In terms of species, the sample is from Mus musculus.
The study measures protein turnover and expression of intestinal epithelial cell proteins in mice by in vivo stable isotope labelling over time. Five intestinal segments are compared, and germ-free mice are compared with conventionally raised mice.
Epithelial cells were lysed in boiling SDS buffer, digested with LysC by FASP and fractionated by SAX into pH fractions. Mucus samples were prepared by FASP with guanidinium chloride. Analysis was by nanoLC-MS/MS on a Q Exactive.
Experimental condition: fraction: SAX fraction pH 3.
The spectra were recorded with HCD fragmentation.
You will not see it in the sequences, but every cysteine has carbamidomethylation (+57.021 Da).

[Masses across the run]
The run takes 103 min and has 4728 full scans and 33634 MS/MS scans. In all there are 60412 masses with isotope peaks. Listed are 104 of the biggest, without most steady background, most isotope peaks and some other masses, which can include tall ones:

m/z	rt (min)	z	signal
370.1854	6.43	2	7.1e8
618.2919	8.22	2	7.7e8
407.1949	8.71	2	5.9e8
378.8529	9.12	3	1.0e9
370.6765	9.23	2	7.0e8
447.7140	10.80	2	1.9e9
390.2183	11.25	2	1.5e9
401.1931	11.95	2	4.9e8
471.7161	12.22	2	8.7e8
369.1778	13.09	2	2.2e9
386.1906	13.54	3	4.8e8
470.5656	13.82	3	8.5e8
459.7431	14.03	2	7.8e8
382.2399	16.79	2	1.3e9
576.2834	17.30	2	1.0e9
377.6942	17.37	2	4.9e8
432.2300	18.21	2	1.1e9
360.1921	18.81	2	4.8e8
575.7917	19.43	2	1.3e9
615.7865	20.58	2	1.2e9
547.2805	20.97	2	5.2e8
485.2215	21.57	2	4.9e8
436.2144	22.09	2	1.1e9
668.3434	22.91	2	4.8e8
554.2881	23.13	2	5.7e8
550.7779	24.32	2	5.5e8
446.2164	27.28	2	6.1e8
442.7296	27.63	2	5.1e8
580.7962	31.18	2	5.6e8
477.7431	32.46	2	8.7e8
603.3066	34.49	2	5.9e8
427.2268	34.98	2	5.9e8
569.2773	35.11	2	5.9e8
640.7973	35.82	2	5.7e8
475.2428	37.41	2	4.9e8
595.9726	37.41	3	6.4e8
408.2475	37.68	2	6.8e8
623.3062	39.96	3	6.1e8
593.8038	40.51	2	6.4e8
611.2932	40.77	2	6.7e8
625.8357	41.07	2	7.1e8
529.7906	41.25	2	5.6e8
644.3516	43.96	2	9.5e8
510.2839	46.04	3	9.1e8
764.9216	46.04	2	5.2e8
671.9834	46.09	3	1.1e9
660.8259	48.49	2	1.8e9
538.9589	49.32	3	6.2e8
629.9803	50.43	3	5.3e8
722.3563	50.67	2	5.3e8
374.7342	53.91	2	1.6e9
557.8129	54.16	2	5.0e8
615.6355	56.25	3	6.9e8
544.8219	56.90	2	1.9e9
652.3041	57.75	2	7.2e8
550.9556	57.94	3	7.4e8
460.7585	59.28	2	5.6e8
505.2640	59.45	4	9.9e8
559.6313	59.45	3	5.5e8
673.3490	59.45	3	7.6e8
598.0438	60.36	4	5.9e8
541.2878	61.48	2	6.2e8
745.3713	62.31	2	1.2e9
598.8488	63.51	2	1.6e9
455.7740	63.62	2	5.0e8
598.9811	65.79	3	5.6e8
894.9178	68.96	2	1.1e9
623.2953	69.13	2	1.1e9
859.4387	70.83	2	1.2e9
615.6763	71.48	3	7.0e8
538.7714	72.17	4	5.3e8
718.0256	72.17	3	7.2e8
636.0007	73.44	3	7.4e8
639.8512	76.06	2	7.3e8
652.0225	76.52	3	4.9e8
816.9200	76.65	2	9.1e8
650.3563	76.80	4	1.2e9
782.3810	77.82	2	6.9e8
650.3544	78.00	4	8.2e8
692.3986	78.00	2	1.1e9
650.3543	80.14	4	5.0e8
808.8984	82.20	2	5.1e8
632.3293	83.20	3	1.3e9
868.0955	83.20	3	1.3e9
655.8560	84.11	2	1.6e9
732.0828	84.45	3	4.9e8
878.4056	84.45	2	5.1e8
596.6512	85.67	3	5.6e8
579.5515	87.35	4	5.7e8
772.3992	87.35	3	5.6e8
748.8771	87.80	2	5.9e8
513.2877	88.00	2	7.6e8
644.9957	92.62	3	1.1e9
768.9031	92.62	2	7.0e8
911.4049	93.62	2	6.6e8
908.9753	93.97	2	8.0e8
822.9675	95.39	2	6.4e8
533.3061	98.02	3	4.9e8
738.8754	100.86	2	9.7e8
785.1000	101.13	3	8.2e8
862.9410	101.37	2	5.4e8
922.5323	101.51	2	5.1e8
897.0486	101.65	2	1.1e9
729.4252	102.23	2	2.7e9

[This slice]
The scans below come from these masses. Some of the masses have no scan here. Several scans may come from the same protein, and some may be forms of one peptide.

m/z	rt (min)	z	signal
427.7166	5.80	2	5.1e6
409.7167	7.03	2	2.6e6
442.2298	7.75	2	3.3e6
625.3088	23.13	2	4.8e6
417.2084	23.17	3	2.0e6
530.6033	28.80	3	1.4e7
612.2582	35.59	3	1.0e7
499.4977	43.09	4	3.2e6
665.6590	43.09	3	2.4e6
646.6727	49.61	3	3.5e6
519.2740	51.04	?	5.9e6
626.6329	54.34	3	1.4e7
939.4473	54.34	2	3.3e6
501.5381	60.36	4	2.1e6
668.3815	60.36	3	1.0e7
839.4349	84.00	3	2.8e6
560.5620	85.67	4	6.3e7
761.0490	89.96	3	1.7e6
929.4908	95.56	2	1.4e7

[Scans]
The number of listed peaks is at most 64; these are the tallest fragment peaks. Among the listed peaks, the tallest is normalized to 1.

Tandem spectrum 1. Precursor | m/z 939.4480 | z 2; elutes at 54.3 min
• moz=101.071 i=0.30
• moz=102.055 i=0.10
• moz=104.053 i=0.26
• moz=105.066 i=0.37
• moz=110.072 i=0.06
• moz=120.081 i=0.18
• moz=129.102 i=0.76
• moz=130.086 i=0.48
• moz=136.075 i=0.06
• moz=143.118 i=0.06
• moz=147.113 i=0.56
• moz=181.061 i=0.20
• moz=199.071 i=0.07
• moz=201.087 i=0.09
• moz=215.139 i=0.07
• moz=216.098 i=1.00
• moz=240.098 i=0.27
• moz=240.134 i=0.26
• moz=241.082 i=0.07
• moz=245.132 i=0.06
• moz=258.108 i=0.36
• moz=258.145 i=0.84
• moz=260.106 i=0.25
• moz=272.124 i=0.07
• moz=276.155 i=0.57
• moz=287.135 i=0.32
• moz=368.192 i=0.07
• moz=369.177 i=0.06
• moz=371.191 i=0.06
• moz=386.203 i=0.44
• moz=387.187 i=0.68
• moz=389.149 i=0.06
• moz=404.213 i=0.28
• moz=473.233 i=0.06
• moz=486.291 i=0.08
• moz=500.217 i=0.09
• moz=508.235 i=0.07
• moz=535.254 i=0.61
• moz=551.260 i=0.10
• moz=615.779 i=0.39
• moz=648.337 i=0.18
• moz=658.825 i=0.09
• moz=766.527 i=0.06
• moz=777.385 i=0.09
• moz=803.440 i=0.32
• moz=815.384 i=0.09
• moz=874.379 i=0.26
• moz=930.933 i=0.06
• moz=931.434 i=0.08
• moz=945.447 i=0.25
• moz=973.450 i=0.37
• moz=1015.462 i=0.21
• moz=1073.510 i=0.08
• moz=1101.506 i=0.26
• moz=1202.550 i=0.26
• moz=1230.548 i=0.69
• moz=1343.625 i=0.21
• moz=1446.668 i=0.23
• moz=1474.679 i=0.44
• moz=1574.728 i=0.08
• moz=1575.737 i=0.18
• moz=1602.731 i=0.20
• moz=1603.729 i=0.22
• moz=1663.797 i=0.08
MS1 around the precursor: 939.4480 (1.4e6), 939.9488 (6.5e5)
Top hit: SQAEACRAVQEIMQEK (prob. 98%)
Protein: Trifunctional purine biosynthetic protein adenosine-3 (Gart, Q64737)
Peak annotations: 147.113 y1, 276.155 y2, 404.213 y3, 535.254 y4, 648.337 y5, 777.385 y6, 216.098 b2, 287.135 b3, 874.379 b8, 973.450 b9, 1101.506 b10, 551.260 b10²⁺, 1230.548 b11, 615.779 b11²⁺, 1343.625 b12, 1474.679 b13, 1602.731 b14, 129.102 y1-H2O, 130.086 y1-NH3, 258.145 y2-H2O, 386.203 y3-H2O, 387.187 y3-NH3, 1574.728 y13-NH3, 199.071 b2-NH3, 1073.510 a10, 1202.550 a11, 930.933 parent-NH3²⁺, 201.087 int(AE), 240.098 int(QE-H2O), 245.132 int(IM), 258.108 int(QE), 260.106 int(MQ), 272.124 int(AEA), 371.191 int(QEI), 389.149 int(MQE), 101.071 imm. Q, 102.055 imm. E, 104.053 imm. M, 931.434 parent-NH3²⁺ M+1, 1603.729 b14 M+1

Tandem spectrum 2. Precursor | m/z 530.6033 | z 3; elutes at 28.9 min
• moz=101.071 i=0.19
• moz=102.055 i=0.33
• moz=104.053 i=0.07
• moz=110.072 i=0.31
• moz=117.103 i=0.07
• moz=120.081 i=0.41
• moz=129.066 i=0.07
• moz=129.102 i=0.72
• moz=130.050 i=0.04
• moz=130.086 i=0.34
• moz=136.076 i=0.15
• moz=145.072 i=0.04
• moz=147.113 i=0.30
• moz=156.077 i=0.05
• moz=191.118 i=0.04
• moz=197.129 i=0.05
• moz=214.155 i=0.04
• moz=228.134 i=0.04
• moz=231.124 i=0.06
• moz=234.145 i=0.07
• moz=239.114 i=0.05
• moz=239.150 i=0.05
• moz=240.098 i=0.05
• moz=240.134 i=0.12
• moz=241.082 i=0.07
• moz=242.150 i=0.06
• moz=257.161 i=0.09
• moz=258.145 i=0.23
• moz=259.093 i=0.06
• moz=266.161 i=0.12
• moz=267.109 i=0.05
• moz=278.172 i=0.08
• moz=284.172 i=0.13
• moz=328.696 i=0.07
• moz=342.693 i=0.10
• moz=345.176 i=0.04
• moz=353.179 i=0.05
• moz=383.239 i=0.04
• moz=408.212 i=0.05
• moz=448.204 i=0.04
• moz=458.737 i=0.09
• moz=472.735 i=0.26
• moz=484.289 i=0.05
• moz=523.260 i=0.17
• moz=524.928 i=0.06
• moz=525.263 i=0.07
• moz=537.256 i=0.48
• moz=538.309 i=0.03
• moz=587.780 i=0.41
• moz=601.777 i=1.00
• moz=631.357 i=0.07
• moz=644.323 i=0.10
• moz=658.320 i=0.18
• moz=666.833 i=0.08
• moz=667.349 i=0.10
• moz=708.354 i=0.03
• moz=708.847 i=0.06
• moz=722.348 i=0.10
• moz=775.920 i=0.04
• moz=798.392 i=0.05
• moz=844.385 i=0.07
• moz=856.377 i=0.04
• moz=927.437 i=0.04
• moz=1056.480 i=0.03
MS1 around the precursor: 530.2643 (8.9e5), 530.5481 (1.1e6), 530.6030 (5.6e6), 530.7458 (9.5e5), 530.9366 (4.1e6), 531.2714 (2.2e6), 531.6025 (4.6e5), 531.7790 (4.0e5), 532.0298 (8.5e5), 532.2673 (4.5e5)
Top hit: RRIEEMEEELQK (prob. 99%)
Protein: Transport and Golgi organization protein 1 homolog (Mia3, Q8BI84)
Peak annotations: 147.113 y1, 278.172 b4²⁺, 342.693 b5²⁺, 408.212 b6²⁺, 472.735 b7²⁺, 537.256 b8²⁺, 601.777 b9²⁺, 658.320 b10²⁺, 722.348 b11²⁺, 129.102 y1-H2O, 130.086 y1-NH3, 257.161 y2-H2O, 258.145 y2-NH3, 538.309 b4-NH3, 667.349 b5-NH3, 798.392 b6-NH3, 927.437 b7-NH3, 1056.480 b8-NH3, 524.928 parent-NH3³⁺, 214.155 int(LQ-CO), 241.082 int(EE-H2O), 242.150 int(LQ), 259.093 int(EE), 101.071 imm. Q, 102.055 imm. E, 104.053 imm. M, 525.263 parent-NH3³⁺ M+1

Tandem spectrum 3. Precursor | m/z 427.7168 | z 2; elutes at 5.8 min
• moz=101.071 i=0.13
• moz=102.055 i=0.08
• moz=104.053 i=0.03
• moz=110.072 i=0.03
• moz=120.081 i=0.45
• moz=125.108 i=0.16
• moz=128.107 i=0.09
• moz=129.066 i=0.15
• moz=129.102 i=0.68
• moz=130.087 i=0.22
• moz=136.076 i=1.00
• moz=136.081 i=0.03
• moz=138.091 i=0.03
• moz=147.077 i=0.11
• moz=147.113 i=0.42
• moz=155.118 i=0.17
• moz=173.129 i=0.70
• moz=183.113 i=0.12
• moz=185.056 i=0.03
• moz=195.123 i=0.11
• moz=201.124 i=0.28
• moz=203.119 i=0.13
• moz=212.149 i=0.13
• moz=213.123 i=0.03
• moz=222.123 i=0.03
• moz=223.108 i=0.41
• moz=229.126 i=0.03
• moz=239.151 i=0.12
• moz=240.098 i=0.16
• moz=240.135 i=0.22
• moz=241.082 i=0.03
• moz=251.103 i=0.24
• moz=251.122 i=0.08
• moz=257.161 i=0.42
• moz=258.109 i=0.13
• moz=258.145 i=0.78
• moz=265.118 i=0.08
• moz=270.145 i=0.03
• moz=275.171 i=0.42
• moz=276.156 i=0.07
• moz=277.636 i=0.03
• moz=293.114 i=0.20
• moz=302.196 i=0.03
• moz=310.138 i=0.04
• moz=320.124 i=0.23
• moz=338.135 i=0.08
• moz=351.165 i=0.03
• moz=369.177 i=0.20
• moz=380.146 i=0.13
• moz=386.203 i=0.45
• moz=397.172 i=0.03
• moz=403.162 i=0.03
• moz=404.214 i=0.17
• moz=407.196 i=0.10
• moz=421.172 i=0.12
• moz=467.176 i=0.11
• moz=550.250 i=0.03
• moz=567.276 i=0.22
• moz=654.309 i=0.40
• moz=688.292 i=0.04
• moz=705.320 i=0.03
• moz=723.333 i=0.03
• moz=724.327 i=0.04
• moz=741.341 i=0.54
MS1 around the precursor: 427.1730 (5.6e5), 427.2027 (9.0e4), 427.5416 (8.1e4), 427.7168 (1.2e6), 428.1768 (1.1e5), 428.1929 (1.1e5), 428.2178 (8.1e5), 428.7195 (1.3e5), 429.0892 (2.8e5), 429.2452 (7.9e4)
Top hit: LSSYEQK (prob. 99%)
Protein: Transport and Golgi organization protein 1 homolog (Mia3, Q8BI84)
Peak annotations: 147.113 y1, 275.171 y2, 404.214 y3, 567.276 y4, 654.309 y5, 741.341 y6, 201.124 b2, 129.102 y1-H2O, 130.087 y1-NH3, 257.161 y2-H2O, 258.145 y2-NH3, 386.203 y3-H2O, 550.250 y4-NH3, 723.333 y6-H2O, 183.113 b2-H2O, 270.145 b3-H2O, 173.129 a2, 223.108 int(SY-CO), 240.098 int(EQ-H2O), 251.103 int(SY), 258.109 int(EQ), 265.118 int(YE-CO), 293.114 int(YE), 320.124 int(SSY-H2O), 338.135 int(SSY), 380.146 int(SYE), 403.162 int(YEQ-H2O), 421.172 int(YEQ), 467.176 int(SSYE), 101.071 imm. Q, 102.055 imm. E, 136.076 imm. Y

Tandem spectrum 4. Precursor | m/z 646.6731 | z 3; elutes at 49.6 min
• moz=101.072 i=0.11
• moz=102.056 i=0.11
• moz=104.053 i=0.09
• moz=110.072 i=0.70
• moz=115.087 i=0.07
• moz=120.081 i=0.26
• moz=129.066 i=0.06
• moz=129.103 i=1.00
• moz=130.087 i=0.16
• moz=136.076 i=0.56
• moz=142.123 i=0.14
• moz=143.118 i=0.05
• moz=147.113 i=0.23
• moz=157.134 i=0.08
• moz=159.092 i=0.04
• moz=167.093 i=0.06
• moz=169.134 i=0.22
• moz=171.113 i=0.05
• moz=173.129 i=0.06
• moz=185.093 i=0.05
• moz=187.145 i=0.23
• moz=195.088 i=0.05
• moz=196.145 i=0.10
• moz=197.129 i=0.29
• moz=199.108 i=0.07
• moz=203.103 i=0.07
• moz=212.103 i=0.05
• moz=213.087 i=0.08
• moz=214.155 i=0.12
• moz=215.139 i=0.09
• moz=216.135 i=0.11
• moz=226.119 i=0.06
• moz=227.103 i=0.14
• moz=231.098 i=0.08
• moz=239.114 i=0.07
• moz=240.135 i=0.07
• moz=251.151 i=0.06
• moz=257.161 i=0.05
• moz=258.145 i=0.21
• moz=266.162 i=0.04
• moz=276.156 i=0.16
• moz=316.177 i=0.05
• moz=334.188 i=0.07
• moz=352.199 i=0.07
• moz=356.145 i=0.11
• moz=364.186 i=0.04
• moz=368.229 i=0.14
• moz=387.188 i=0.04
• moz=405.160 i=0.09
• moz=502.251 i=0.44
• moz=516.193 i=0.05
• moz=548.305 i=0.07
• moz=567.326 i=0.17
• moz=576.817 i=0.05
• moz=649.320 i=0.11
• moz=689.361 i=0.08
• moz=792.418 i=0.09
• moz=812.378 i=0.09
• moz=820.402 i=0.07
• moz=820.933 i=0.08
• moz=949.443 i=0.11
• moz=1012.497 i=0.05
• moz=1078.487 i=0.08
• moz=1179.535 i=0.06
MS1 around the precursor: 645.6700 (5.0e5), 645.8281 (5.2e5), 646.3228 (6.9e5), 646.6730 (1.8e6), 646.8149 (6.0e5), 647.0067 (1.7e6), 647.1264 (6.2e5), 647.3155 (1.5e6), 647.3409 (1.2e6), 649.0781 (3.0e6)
Top hit: SKITHPVYSLYFPEEK (prob. 99%)
Protein: Translocation protein SEC63 homolog (Sec63, Q8VHE0)
Peak annotations: 147.113 y1, 276.156 y2, 203.103 y3²⁺, 502.251 y4, 649.320 y5, 812.378 y6, 1012.497 y8, 216.135 b2, 567.326 b5, 129.103 y1-H2O, 130.087 y1-NH3, 258.145 y2-H2O, 387.188 y3-H2O, 199.108 b2-NH3, 169.134 int(PV-CO), 187.145 int(IT-CO), 197.129 int(PV), 215.139 int(IT), 227.103 int(PE), 239.114 int(TH), 334.188 int(HPV), 352.199 int(ITH), 356.145 int(PEE), 364.186 int(YSL), 102.056 imm. E, 110.072 imm. H, 120.081 imm. F, 136.076 imm. Y

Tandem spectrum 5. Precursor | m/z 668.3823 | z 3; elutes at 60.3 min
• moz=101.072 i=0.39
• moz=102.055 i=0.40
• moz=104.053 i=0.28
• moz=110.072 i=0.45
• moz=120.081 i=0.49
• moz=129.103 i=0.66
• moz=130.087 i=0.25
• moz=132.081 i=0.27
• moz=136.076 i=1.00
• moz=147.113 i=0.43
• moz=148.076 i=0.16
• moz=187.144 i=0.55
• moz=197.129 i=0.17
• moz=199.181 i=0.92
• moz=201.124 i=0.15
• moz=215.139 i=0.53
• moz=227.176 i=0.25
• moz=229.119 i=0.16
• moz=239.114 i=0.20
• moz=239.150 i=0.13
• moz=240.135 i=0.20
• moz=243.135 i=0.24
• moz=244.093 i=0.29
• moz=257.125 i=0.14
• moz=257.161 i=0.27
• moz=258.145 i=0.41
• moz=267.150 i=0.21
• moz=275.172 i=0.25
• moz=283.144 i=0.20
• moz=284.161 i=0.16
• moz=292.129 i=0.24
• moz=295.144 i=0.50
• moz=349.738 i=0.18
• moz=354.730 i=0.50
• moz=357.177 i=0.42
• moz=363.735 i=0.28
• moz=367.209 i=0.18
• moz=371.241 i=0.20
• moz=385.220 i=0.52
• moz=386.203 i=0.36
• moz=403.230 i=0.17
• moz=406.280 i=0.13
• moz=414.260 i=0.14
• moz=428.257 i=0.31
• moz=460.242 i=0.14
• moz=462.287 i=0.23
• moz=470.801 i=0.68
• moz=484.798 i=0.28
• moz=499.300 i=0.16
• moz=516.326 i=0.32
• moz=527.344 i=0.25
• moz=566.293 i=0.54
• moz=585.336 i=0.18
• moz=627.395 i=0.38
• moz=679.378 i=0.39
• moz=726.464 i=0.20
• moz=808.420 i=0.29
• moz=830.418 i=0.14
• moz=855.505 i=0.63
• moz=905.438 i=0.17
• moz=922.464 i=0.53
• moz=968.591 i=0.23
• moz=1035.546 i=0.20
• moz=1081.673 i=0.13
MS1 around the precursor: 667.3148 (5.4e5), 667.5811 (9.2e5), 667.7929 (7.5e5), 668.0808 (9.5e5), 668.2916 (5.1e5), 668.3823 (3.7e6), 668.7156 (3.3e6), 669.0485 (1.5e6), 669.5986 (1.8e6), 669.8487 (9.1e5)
Top hit: TLRQKVEILNELYQQK (prob. 99%)
Protein: Transport and Golgi organization protein 1 homolog (Mia3, Q8BI84)
Peak annotations: 147.113 y1, 275.172 y2, 403.230 y3, 566.293 y4, 679.378 y5, 808.420 y6, 922.464 y7, 1035.546 y8, 215.139 b2, 371.241 b3, 499.300 b4, 627.395 b5, 726.464 b6, 363.735 b6²⁺, 855.505 b7, 428.257 b7²⁺, 968.591 b8, 484.798 b8²⁺, 1081.673 b9, 129.103 y1-H2O, 130.087 y1-NH3, 257.161 y2-H2O, 258.145 y2-NH3, 385.220 y3-H2O, 386.203 y3-NH3, 905.438 y7-NH3, 197.129 b2-H2O, 354.730 b6-H2O²⁺, 187.144 a2, 199.181 int(IL-CO), 201.124 int(VE-CO), 227.176 int(IL), 229.119 int(VE), 243.135 int(EI), 244.093 int(NE), 257.125 int(QQ), 292.129 int(YQ), 357.177 int(LNE), 101.072 imm. Q, 102.055 imm. E, 136.076 imm. Y

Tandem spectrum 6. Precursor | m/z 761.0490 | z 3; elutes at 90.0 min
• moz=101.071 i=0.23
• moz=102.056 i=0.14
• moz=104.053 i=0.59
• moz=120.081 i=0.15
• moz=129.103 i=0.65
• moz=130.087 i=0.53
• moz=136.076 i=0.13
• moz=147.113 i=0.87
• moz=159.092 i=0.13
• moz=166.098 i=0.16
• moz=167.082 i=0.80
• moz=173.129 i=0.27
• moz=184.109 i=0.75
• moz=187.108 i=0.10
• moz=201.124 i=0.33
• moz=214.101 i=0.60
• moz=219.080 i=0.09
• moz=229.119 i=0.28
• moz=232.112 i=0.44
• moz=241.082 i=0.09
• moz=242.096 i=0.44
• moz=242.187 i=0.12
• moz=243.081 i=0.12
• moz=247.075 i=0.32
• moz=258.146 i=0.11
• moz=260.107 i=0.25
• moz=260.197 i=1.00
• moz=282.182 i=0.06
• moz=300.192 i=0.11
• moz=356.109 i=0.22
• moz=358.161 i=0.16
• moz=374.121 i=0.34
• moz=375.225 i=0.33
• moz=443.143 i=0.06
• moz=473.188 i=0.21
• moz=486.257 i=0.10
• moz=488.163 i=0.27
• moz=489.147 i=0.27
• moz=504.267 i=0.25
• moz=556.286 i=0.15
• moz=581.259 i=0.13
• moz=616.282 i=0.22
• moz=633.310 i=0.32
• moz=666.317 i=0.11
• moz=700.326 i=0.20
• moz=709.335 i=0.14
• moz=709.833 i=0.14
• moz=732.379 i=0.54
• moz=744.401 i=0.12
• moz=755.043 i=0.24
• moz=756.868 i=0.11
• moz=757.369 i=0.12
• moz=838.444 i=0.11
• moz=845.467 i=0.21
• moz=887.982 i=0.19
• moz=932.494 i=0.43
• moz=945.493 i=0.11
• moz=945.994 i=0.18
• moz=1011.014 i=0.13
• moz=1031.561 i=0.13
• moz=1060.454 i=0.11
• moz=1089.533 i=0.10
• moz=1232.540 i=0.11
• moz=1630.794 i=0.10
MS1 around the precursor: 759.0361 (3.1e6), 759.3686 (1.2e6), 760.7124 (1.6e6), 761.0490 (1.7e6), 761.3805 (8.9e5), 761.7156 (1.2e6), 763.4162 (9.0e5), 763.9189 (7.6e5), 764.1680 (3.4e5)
Top hit: QMMDVSRTQTAVSIVEEDLK via the M+1 peak (prob. 99%)
Protein: Transport and Golgi organization protein 1 homolog (Mia3, Q8BI84)
Peak annotations: 147.113 y1, 260.197 y2, 375.225 y3, 504.267 y4, 633.310 y5, 732.379 y6, 845.467 y7, 932.494 y8, 1031.561 y9, 838.444 y15²⁺, 887.982 y16²⁺, 945.493 y17²⁺, 1011.014 y18²⁺, 260.107 b2, 129.103 y1-H2O, 130.087 y1-NH3, 242.187 y2-H2O, 486.257 y4-H2O, 616.282 y5-NH3, 242.096 b2-H2O, 243.081 b2-NH3, 374.121 b3-NH3, 488.163 b4-H2O, 489.147 b4-NH3, 1060.454 b9-NH3, 581.259 b10-NH3²⁺, 1232.540 b11-NH3, 709.335 b13-H2O²⁺, 1630.794 b15-NH3, 101.071 a1, 232.112 a2, 755.043 parent-NH3³⁺, 173.129 int(SI-CO), 187.108 int(VS), 201.124 int(SI), 219.080 int(MD-CO), 229.119 int(VE), 247.075 int(MD), 258.146 int(AVS), 282.182 int(VSI-H2O), 300.192 int(VSI), 358.161 int(VEE), 473.188 int(VEED), 102.056 imm. E, 104.053 imm. M, 709.833 b13-H2O²⁺ M+1, 945.994 y17²⁺ M+1

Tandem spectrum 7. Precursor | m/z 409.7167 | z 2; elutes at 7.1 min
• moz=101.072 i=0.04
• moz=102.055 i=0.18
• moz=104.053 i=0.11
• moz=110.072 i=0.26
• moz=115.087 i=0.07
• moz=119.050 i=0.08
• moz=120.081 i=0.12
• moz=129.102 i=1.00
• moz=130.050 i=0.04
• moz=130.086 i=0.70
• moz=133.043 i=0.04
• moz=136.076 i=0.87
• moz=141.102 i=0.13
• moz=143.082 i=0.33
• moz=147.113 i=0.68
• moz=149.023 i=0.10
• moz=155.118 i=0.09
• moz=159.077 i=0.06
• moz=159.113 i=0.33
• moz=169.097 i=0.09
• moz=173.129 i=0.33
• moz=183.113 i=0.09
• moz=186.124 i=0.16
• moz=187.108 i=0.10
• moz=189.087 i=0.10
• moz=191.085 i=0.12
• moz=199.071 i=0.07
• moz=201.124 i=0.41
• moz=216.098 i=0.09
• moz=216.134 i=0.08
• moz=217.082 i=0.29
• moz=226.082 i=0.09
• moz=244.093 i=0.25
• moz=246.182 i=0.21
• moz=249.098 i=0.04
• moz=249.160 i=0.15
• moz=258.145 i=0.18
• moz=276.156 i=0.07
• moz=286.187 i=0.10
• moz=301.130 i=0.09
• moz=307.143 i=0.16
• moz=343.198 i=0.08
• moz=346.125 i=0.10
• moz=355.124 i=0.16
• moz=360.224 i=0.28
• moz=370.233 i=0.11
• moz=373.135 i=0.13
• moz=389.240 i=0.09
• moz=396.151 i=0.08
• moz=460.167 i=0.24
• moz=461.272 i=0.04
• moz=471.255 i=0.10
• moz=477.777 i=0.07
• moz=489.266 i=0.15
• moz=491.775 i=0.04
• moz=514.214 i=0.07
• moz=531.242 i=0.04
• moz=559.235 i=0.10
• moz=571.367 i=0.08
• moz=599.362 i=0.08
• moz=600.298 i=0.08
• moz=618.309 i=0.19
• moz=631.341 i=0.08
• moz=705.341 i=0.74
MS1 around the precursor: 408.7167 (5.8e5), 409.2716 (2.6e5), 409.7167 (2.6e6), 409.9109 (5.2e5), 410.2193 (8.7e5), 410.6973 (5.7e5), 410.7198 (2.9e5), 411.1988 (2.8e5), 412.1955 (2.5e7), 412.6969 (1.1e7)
Top hit: LSEENVK (prob. 99%)
Protein: Transport and Golgi organization protein 1 homolog (Mia3, Q8BI84)
Peak annotations: 147.113 y1, 246.182 y2, 360.224 y3, 489.266 y4, 618.309 y5, 705.341 y6, 201.124 b2, 129.102 y1-H2O, 130.086 y1-NH3, 343.198 y3-NH3, 471.255 y4-H2O, 600.298 y5-H2O, 183.113 b2-H2O, 173.129 a2, 346.125 int(SEE), 355.124 int(EEN-H2O), 373.135 int(EEN), 460.167 int(SEEN), 102.055 imm. E

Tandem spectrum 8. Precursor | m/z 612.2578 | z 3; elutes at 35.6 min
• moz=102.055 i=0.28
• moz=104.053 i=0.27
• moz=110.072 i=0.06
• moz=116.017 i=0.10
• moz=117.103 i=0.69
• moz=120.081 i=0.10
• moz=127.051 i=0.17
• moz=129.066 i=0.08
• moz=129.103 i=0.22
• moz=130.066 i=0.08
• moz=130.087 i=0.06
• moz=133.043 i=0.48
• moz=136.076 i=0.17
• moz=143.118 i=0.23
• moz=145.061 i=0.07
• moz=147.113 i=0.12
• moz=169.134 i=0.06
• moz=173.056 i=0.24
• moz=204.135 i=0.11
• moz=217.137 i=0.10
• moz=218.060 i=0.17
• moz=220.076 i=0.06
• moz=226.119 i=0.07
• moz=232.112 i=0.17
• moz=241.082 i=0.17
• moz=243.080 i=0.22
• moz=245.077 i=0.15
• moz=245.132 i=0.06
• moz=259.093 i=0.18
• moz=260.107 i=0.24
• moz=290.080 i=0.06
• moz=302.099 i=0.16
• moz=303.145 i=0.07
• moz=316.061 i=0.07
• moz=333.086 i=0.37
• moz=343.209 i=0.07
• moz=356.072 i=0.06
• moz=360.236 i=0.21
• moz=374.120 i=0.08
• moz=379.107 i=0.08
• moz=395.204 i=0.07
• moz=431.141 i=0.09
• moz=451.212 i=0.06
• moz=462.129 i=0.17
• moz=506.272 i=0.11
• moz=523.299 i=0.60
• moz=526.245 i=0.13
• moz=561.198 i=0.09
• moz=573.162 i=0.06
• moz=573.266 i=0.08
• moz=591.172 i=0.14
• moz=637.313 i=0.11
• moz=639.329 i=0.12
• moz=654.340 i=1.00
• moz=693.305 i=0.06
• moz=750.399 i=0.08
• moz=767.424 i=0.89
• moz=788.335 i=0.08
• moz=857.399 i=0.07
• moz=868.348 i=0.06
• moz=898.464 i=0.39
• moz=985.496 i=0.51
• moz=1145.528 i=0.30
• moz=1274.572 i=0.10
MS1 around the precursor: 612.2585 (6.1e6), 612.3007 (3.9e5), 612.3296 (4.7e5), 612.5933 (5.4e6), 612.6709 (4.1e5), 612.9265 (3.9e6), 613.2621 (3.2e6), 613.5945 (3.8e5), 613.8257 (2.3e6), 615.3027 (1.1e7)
Top hit: VCGDEECSMLMYRGK (prob. 99%)
Protein: Transport and Golgi organization protein 1 homolog (Mia3, Q8BI84)
Peak annotations: 147.113 y1, 204.135 y2, 360.236 y3, 523.299 y4, 654.340 y5, 767.424 y6, 898.464 y7, 985.496 y8, 1145.528 y9, 573.266 y9²⁺, 1274.572 y10, 788.335 y13²⁺, 868.348 y14²⁺, 260.107 b2, 561.198 b5, 129.103 y1-H2O, 130.087 y1-NH3, 343.209 y3-NH3, 506.272 y4-NH3, 637.313 y5-NH3, 750.399 y6-NH3, 693.305 y11-H2O²⁺, 232.112 a2, 145.061 int(GD-CO), 173.056 int(GD), 217.137 int(ML-CO), 218.060 int(CG), 241.082 int(EE-H2O), 245.077 int(DE), 245.132 int(ML), 259.093 int(EE), 290.080 int(EC), 302.099 int(GDE), 333.086 int(CGD), 374.120 int(DEE), 431.141 int(GDEE), 451.212 int(MYR), 462.129 int(CGDE), 102.055 imm. E, 104.053 imm. M, 133.043 imm. C(cam), 136.076 imm. Y

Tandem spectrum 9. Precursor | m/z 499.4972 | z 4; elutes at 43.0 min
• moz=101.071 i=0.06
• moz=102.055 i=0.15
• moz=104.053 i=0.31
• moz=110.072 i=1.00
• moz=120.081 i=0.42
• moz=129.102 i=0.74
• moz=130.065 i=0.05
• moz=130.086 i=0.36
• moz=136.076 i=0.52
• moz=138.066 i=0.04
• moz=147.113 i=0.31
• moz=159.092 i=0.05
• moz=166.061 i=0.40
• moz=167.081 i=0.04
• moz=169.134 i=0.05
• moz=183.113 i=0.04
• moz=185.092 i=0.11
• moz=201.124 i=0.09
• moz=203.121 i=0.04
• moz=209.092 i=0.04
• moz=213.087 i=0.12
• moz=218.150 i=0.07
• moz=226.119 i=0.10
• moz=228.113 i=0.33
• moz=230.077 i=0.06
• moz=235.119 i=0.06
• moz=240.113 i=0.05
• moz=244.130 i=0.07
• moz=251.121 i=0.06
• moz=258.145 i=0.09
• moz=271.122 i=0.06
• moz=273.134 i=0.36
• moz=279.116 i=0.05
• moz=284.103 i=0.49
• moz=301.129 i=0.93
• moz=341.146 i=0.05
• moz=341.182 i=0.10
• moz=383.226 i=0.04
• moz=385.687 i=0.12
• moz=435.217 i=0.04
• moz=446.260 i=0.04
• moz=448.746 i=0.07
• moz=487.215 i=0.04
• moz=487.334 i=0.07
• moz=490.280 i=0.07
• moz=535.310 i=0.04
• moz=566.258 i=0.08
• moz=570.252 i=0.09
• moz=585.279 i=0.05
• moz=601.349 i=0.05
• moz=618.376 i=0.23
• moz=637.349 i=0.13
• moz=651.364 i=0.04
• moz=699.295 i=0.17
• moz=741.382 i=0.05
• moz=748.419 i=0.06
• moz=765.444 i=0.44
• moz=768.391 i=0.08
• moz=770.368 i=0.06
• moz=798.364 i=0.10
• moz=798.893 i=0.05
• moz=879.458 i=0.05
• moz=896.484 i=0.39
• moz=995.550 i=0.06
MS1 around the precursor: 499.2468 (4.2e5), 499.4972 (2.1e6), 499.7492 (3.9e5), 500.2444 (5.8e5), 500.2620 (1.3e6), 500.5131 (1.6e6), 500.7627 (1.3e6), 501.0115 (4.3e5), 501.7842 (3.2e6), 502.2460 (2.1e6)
Top hit: YHPDKGGDEVMFMRIAK via the M+1 peak (prob. 99%)
Protein: Translocation protein SEC63 homolog (Sec63, Q8VHE0)
Peak annotations: 147.113 y1, 218.150 y2, 487.334 y4, 618.376 y5, 765.444 y6, 383.226 y6²⁺, 896.484 y7, 448.746 y7²⁺, 995.550 y8, 741.382 y13²⁺, 798.893 y14²⁺, 301.129 b2, 129.102 y1-H2O, 130.086 y1-NH3, 201.124 y2-NH3, 601.349 y5-NH3, 748.419 y6-NH3, 879.458 y7-NH3, 273.134 a2, 185.092 int(PD-CO), 213.087 int(PD), 230.077 int(GGD), 235.119 int(HP), 244.130 int(DK), 251.121 int(MF-CO), 279.116 int(MF), 341.182 int(PDK), 435.217 int(FMR), 566.258 int(MFMR), 570.252 int(PDKGGD), 102.055 imm. E, 104.053 imm. M, 110.072 imm. H, 120.081 imm. F, 136.076 imm. Y

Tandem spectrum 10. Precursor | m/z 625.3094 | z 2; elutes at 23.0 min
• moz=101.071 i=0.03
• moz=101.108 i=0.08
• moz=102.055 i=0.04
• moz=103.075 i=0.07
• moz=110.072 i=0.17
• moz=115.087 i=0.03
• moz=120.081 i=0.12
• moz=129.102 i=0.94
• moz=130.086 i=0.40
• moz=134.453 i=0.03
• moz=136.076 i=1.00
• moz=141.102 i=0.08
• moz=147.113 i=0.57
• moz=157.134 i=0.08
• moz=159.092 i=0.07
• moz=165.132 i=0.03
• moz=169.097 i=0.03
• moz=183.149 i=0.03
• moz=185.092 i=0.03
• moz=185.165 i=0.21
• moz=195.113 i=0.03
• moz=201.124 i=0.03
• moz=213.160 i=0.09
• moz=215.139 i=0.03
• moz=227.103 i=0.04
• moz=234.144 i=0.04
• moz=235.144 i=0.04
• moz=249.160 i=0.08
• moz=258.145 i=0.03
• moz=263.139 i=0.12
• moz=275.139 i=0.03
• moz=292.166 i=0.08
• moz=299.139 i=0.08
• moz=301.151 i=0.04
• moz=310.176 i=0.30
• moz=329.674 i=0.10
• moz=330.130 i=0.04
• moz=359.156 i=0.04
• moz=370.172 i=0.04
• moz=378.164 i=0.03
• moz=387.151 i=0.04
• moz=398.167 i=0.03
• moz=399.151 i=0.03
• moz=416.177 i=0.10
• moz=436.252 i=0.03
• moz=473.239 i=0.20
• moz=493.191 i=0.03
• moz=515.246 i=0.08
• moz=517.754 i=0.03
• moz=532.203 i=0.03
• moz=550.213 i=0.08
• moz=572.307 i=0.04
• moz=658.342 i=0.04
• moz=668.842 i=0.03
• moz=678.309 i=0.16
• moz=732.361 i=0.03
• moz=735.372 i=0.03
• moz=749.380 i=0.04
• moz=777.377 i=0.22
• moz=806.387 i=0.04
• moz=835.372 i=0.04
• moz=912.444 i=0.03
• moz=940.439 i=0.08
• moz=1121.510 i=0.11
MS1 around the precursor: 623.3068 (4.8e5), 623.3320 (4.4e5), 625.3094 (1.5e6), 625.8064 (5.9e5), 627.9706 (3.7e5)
Top hit: KGDDVYVYYK (prob. 99%)
Protein: Transport and Golgi organization protein 1 homolog (Mia3, Q8BI84)
Peak annotations: 147.113 y1, 310.176 y2, 473.239 y3, 572.307 y4, 735.372 y5, 1121.510 y9, 301.151 b3, 416.177 b4, 515.246 b5, 678.309 b6, 777.377 b7, 940.439 b8, 129.102 y1-H2O, 130.086 y1-NH3, 292.166 y2-H2O, 169.097 b2-NH3, 398.167 b4-H2O, 399.151 b4-NH3, 101.108 a1, 749.380 a7, 912.444 a8, 235.144 int(VY-CO), 263.139 int(VY), 330.130 int(DDV), 378.164 int(DVY), 387.151 int(GDDV), 493.191 int(DDVY), 136.076 imm. Y

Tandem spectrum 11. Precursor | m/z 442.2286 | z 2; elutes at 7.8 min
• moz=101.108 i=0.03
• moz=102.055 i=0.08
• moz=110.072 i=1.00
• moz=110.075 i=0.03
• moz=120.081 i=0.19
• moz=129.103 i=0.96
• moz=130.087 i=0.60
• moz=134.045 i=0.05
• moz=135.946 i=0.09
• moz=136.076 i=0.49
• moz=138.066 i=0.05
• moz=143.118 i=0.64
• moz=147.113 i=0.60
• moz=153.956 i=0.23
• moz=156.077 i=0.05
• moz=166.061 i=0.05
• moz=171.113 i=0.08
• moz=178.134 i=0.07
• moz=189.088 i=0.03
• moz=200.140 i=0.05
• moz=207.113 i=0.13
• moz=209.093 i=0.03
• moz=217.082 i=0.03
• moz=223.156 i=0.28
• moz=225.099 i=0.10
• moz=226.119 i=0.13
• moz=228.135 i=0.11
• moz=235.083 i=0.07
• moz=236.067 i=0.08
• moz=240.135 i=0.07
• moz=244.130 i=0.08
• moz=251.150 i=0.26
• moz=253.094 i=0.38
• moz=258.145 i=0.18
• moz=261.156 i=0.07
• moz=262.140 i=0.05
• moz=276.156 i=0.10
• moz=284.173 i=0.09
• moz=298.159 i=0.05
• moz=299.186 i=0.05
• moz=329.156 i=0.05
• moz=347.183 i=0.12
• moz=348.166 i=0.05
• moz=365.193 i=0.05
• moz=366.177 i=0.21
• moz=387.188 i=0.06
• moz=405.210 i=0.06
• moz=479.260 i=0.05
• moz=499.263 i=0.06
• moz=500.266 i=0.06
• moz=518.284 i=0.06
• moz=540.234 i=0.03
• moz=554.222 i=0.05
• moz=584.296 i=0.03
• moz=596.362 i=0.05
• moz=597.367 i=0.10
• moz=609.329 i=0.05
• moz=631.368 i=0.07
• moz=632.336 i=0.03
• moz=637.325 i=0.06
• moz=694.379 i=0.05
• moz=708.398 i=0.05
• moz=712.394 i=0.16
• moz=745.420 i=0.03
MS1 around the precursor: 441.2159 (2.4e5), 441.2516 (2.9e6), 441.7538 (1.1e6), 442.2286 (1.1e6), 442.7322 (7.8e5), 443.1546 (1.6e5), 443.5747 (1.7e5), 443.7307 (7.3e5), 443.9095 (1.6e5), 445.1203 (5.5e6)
Top hit: DHLIEEK (prob. 80%)
Protein: Protein FAM13B (Fam13b, Q8K2H3), if the peptide is right
Peak annotations: 147.113 y1, 276.156 y2, 518.284 y4, 631.368 y5, 253.094 b2, 366.177 b3, 479.260 b4, 240.135 b4²⁺, 129.103 y1-H2O, 130.087 y1-NH3, 258.145 y2-H2O, 387.188 y3-H2O, 235.083 b2-H2O, 348.166 b3-H2O, 225.099 a2, 101.108 imm. K, 102.055 imm. E, 110.072 imm. H

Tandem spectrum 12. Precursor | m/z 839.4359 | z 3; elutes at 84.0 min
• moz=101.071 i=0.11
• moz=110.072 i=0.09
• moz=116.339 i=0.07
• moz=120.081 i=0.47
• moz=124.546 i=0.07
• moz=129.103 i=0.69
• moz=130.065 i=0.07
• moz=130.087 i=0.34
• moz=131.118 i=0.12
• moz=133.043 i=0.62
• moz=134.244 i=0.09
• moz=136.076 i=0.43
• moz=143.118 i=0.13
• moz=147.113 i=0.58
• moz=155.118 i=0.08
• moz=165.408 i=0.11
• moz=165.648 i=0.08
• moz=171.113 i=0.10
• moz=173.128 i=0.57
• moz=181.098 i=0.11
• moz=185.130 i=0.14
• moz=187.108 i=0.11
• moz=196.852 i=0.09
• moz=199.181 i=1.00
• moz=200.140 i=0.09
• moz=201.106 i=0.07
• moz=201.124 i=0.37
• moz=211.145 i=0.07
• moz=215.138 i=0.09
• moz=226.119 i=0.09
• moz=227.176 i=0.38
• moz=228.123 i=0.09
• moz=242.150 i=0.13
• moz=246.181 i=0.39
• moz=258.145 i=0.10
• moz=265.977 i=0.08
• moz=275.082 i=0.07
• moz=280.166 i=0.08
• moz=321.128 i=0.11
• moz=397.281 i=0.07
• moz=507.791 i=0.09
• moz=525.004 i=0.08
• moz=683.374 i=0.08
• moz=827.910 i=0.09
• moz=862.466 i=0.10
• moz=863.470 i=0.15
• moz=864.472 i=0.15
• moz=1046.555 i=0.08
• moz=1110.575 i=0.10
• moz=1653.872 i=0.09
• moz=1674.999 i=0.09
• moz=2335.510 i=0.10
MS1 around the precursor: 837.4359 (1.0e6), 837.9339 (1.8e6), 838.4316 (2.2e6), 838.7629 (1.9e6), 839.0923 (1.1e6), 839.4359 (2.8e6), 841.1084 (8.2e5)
Top hit: unidentified

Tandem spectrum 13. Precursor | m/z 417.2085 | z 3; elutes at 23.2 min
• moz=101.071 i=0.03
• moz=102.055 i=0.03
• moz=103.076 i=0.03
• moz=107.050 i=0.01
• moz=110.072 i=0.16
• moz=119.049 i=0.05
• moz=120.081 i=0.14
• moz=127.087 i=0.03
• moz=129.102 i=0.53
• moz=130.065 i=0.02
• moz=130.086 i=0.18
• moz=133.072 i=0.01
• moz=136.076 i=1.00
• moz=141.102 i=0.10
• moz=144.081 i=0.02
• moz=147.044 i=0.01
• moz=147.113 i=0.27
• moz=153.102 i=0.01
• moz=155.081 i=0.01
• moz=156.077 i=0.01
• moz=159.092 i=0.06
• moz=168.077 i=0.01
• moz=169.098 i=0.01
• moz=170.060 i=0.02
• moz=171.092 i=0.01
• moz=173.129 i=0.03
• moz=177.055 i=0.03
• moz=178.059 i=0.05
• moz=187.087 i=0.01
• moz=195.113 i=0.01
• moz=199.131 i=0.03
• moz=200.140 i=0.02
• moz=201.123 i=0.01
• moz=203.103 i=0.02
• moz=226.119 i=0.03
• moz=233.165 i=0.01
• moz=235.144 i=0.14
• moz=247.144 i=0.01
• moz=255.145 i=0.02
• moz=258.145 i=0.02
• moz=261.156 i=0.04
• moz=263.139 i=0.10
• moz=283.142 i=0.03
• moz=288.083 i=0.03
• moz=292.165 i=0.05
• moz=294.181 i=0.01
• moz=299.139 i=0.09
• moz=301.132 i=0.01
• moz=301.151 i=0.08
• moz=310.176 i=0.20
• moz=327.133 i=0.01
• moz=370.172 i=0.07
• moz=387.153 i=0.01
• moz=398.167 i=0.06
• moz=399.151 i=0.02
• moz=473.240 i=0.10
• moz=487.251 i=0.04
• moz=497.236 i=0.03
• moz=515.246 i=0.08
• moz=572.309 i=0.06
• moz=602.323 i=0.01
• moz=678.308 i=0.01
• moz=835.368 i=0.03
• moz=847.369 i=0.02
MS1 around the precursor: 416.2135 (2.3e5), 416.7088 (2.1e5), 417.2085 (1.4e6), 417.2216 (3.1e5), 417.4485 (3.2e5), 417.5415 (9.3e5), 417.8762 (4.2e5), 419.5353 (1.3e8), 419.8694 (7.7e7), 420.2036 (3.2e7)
Same neutral mass as scan 10, in a different charge state and at about the same time. Recurring here: that scan's b3, b5, b6, y1, y2, y3 and y4.
Top hit: KGDDVYVYYK (prob. 99%)
Protein: Transport and Golgi organization protein 1 homolog (Mia3, Q8BI84)
Peak annotations: 147.113 y1, 310.176 y2, 473.240 y3, 572.309 y4, 301.151 b3, 515.246 b5, 678.308 b6, 129.102 y1-H2O, 130.086 y1-NH3, 292.165 y2-H2O, 169.098 b2-NH3, 283.142 b3-H2O, 398.167 b4-H2O, 399.151 b4-NH3, 497.236 b5-H2O, 487.251 a5, 235.144 int(VY-CO), 263.139 int(VY), 288.083 int(GDD), 299.139 int(YY-CO), 327.133 int(YY), 387.153 int(GDDV), 136.076 imm. Y

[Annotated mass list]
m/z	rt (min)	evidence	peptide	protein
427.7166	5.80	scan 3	LSSYEQK	Mia3
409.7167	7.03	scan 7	LSEENVK	Mia3
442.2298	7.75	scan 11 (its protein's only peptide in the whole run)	DHLIEEK (uncertain)	Fam13b, if the peptide is right (rests on one peptide)
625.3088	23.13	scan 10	KGDDVYVYYK	Mia3
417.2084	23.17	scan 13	KGDDVYVYYK	Mia3
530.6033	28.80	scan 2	RRIEEMEEELQK	Mia3
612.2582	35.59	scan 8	VCGDEECSMLMYRGK	Mia3
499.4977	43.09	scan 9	YHPDKGGDEVMFMRIAK via the M+1 peak	Sec63
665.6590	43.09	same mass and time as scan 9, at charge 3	YHPDKGGDEVMFMRIAK via the M+1 peak	Sec63
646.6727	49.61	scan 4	SKITHPVYSLYFPEEK	Sec63
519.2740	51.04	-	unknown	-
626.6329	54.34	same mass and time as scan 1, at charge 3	SQAEACRAVQEIMQEK	Gart
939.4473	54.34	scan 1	SQAEACRAVQEIMQEK	Gart
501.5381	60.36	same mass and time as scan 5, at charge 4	TLRQKVEILNELYQQK	Mia3
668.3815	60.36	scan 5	TLRQKVEILNELYQQK	Mia3
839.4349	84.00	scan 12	unknown	-
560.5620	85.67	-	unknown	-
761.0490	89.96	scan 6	QMMDVSRTQTAVSIVEEDLK via the M+1 peak	Mia3
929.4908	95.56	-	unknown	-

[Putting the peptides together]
- Scans 2, 3, 5, 6, 7, 8, 10 and 13: 7 peptides of Transport and Golgi organization protein 1 homolog (Mia3, Q8BI84). These scans cover residues 37-51, 68-77, 1261-1267, 1364-1370, 1480-1499, 1542-1557 and 1598-1609 of its 1930 residues.
- Scans 4 and 9: 2 peptides of Translocation protein SEC63 homolog (Sec63, Q8VHE0). These scans cover residues 131-147 and 632-647 of its 760 residues.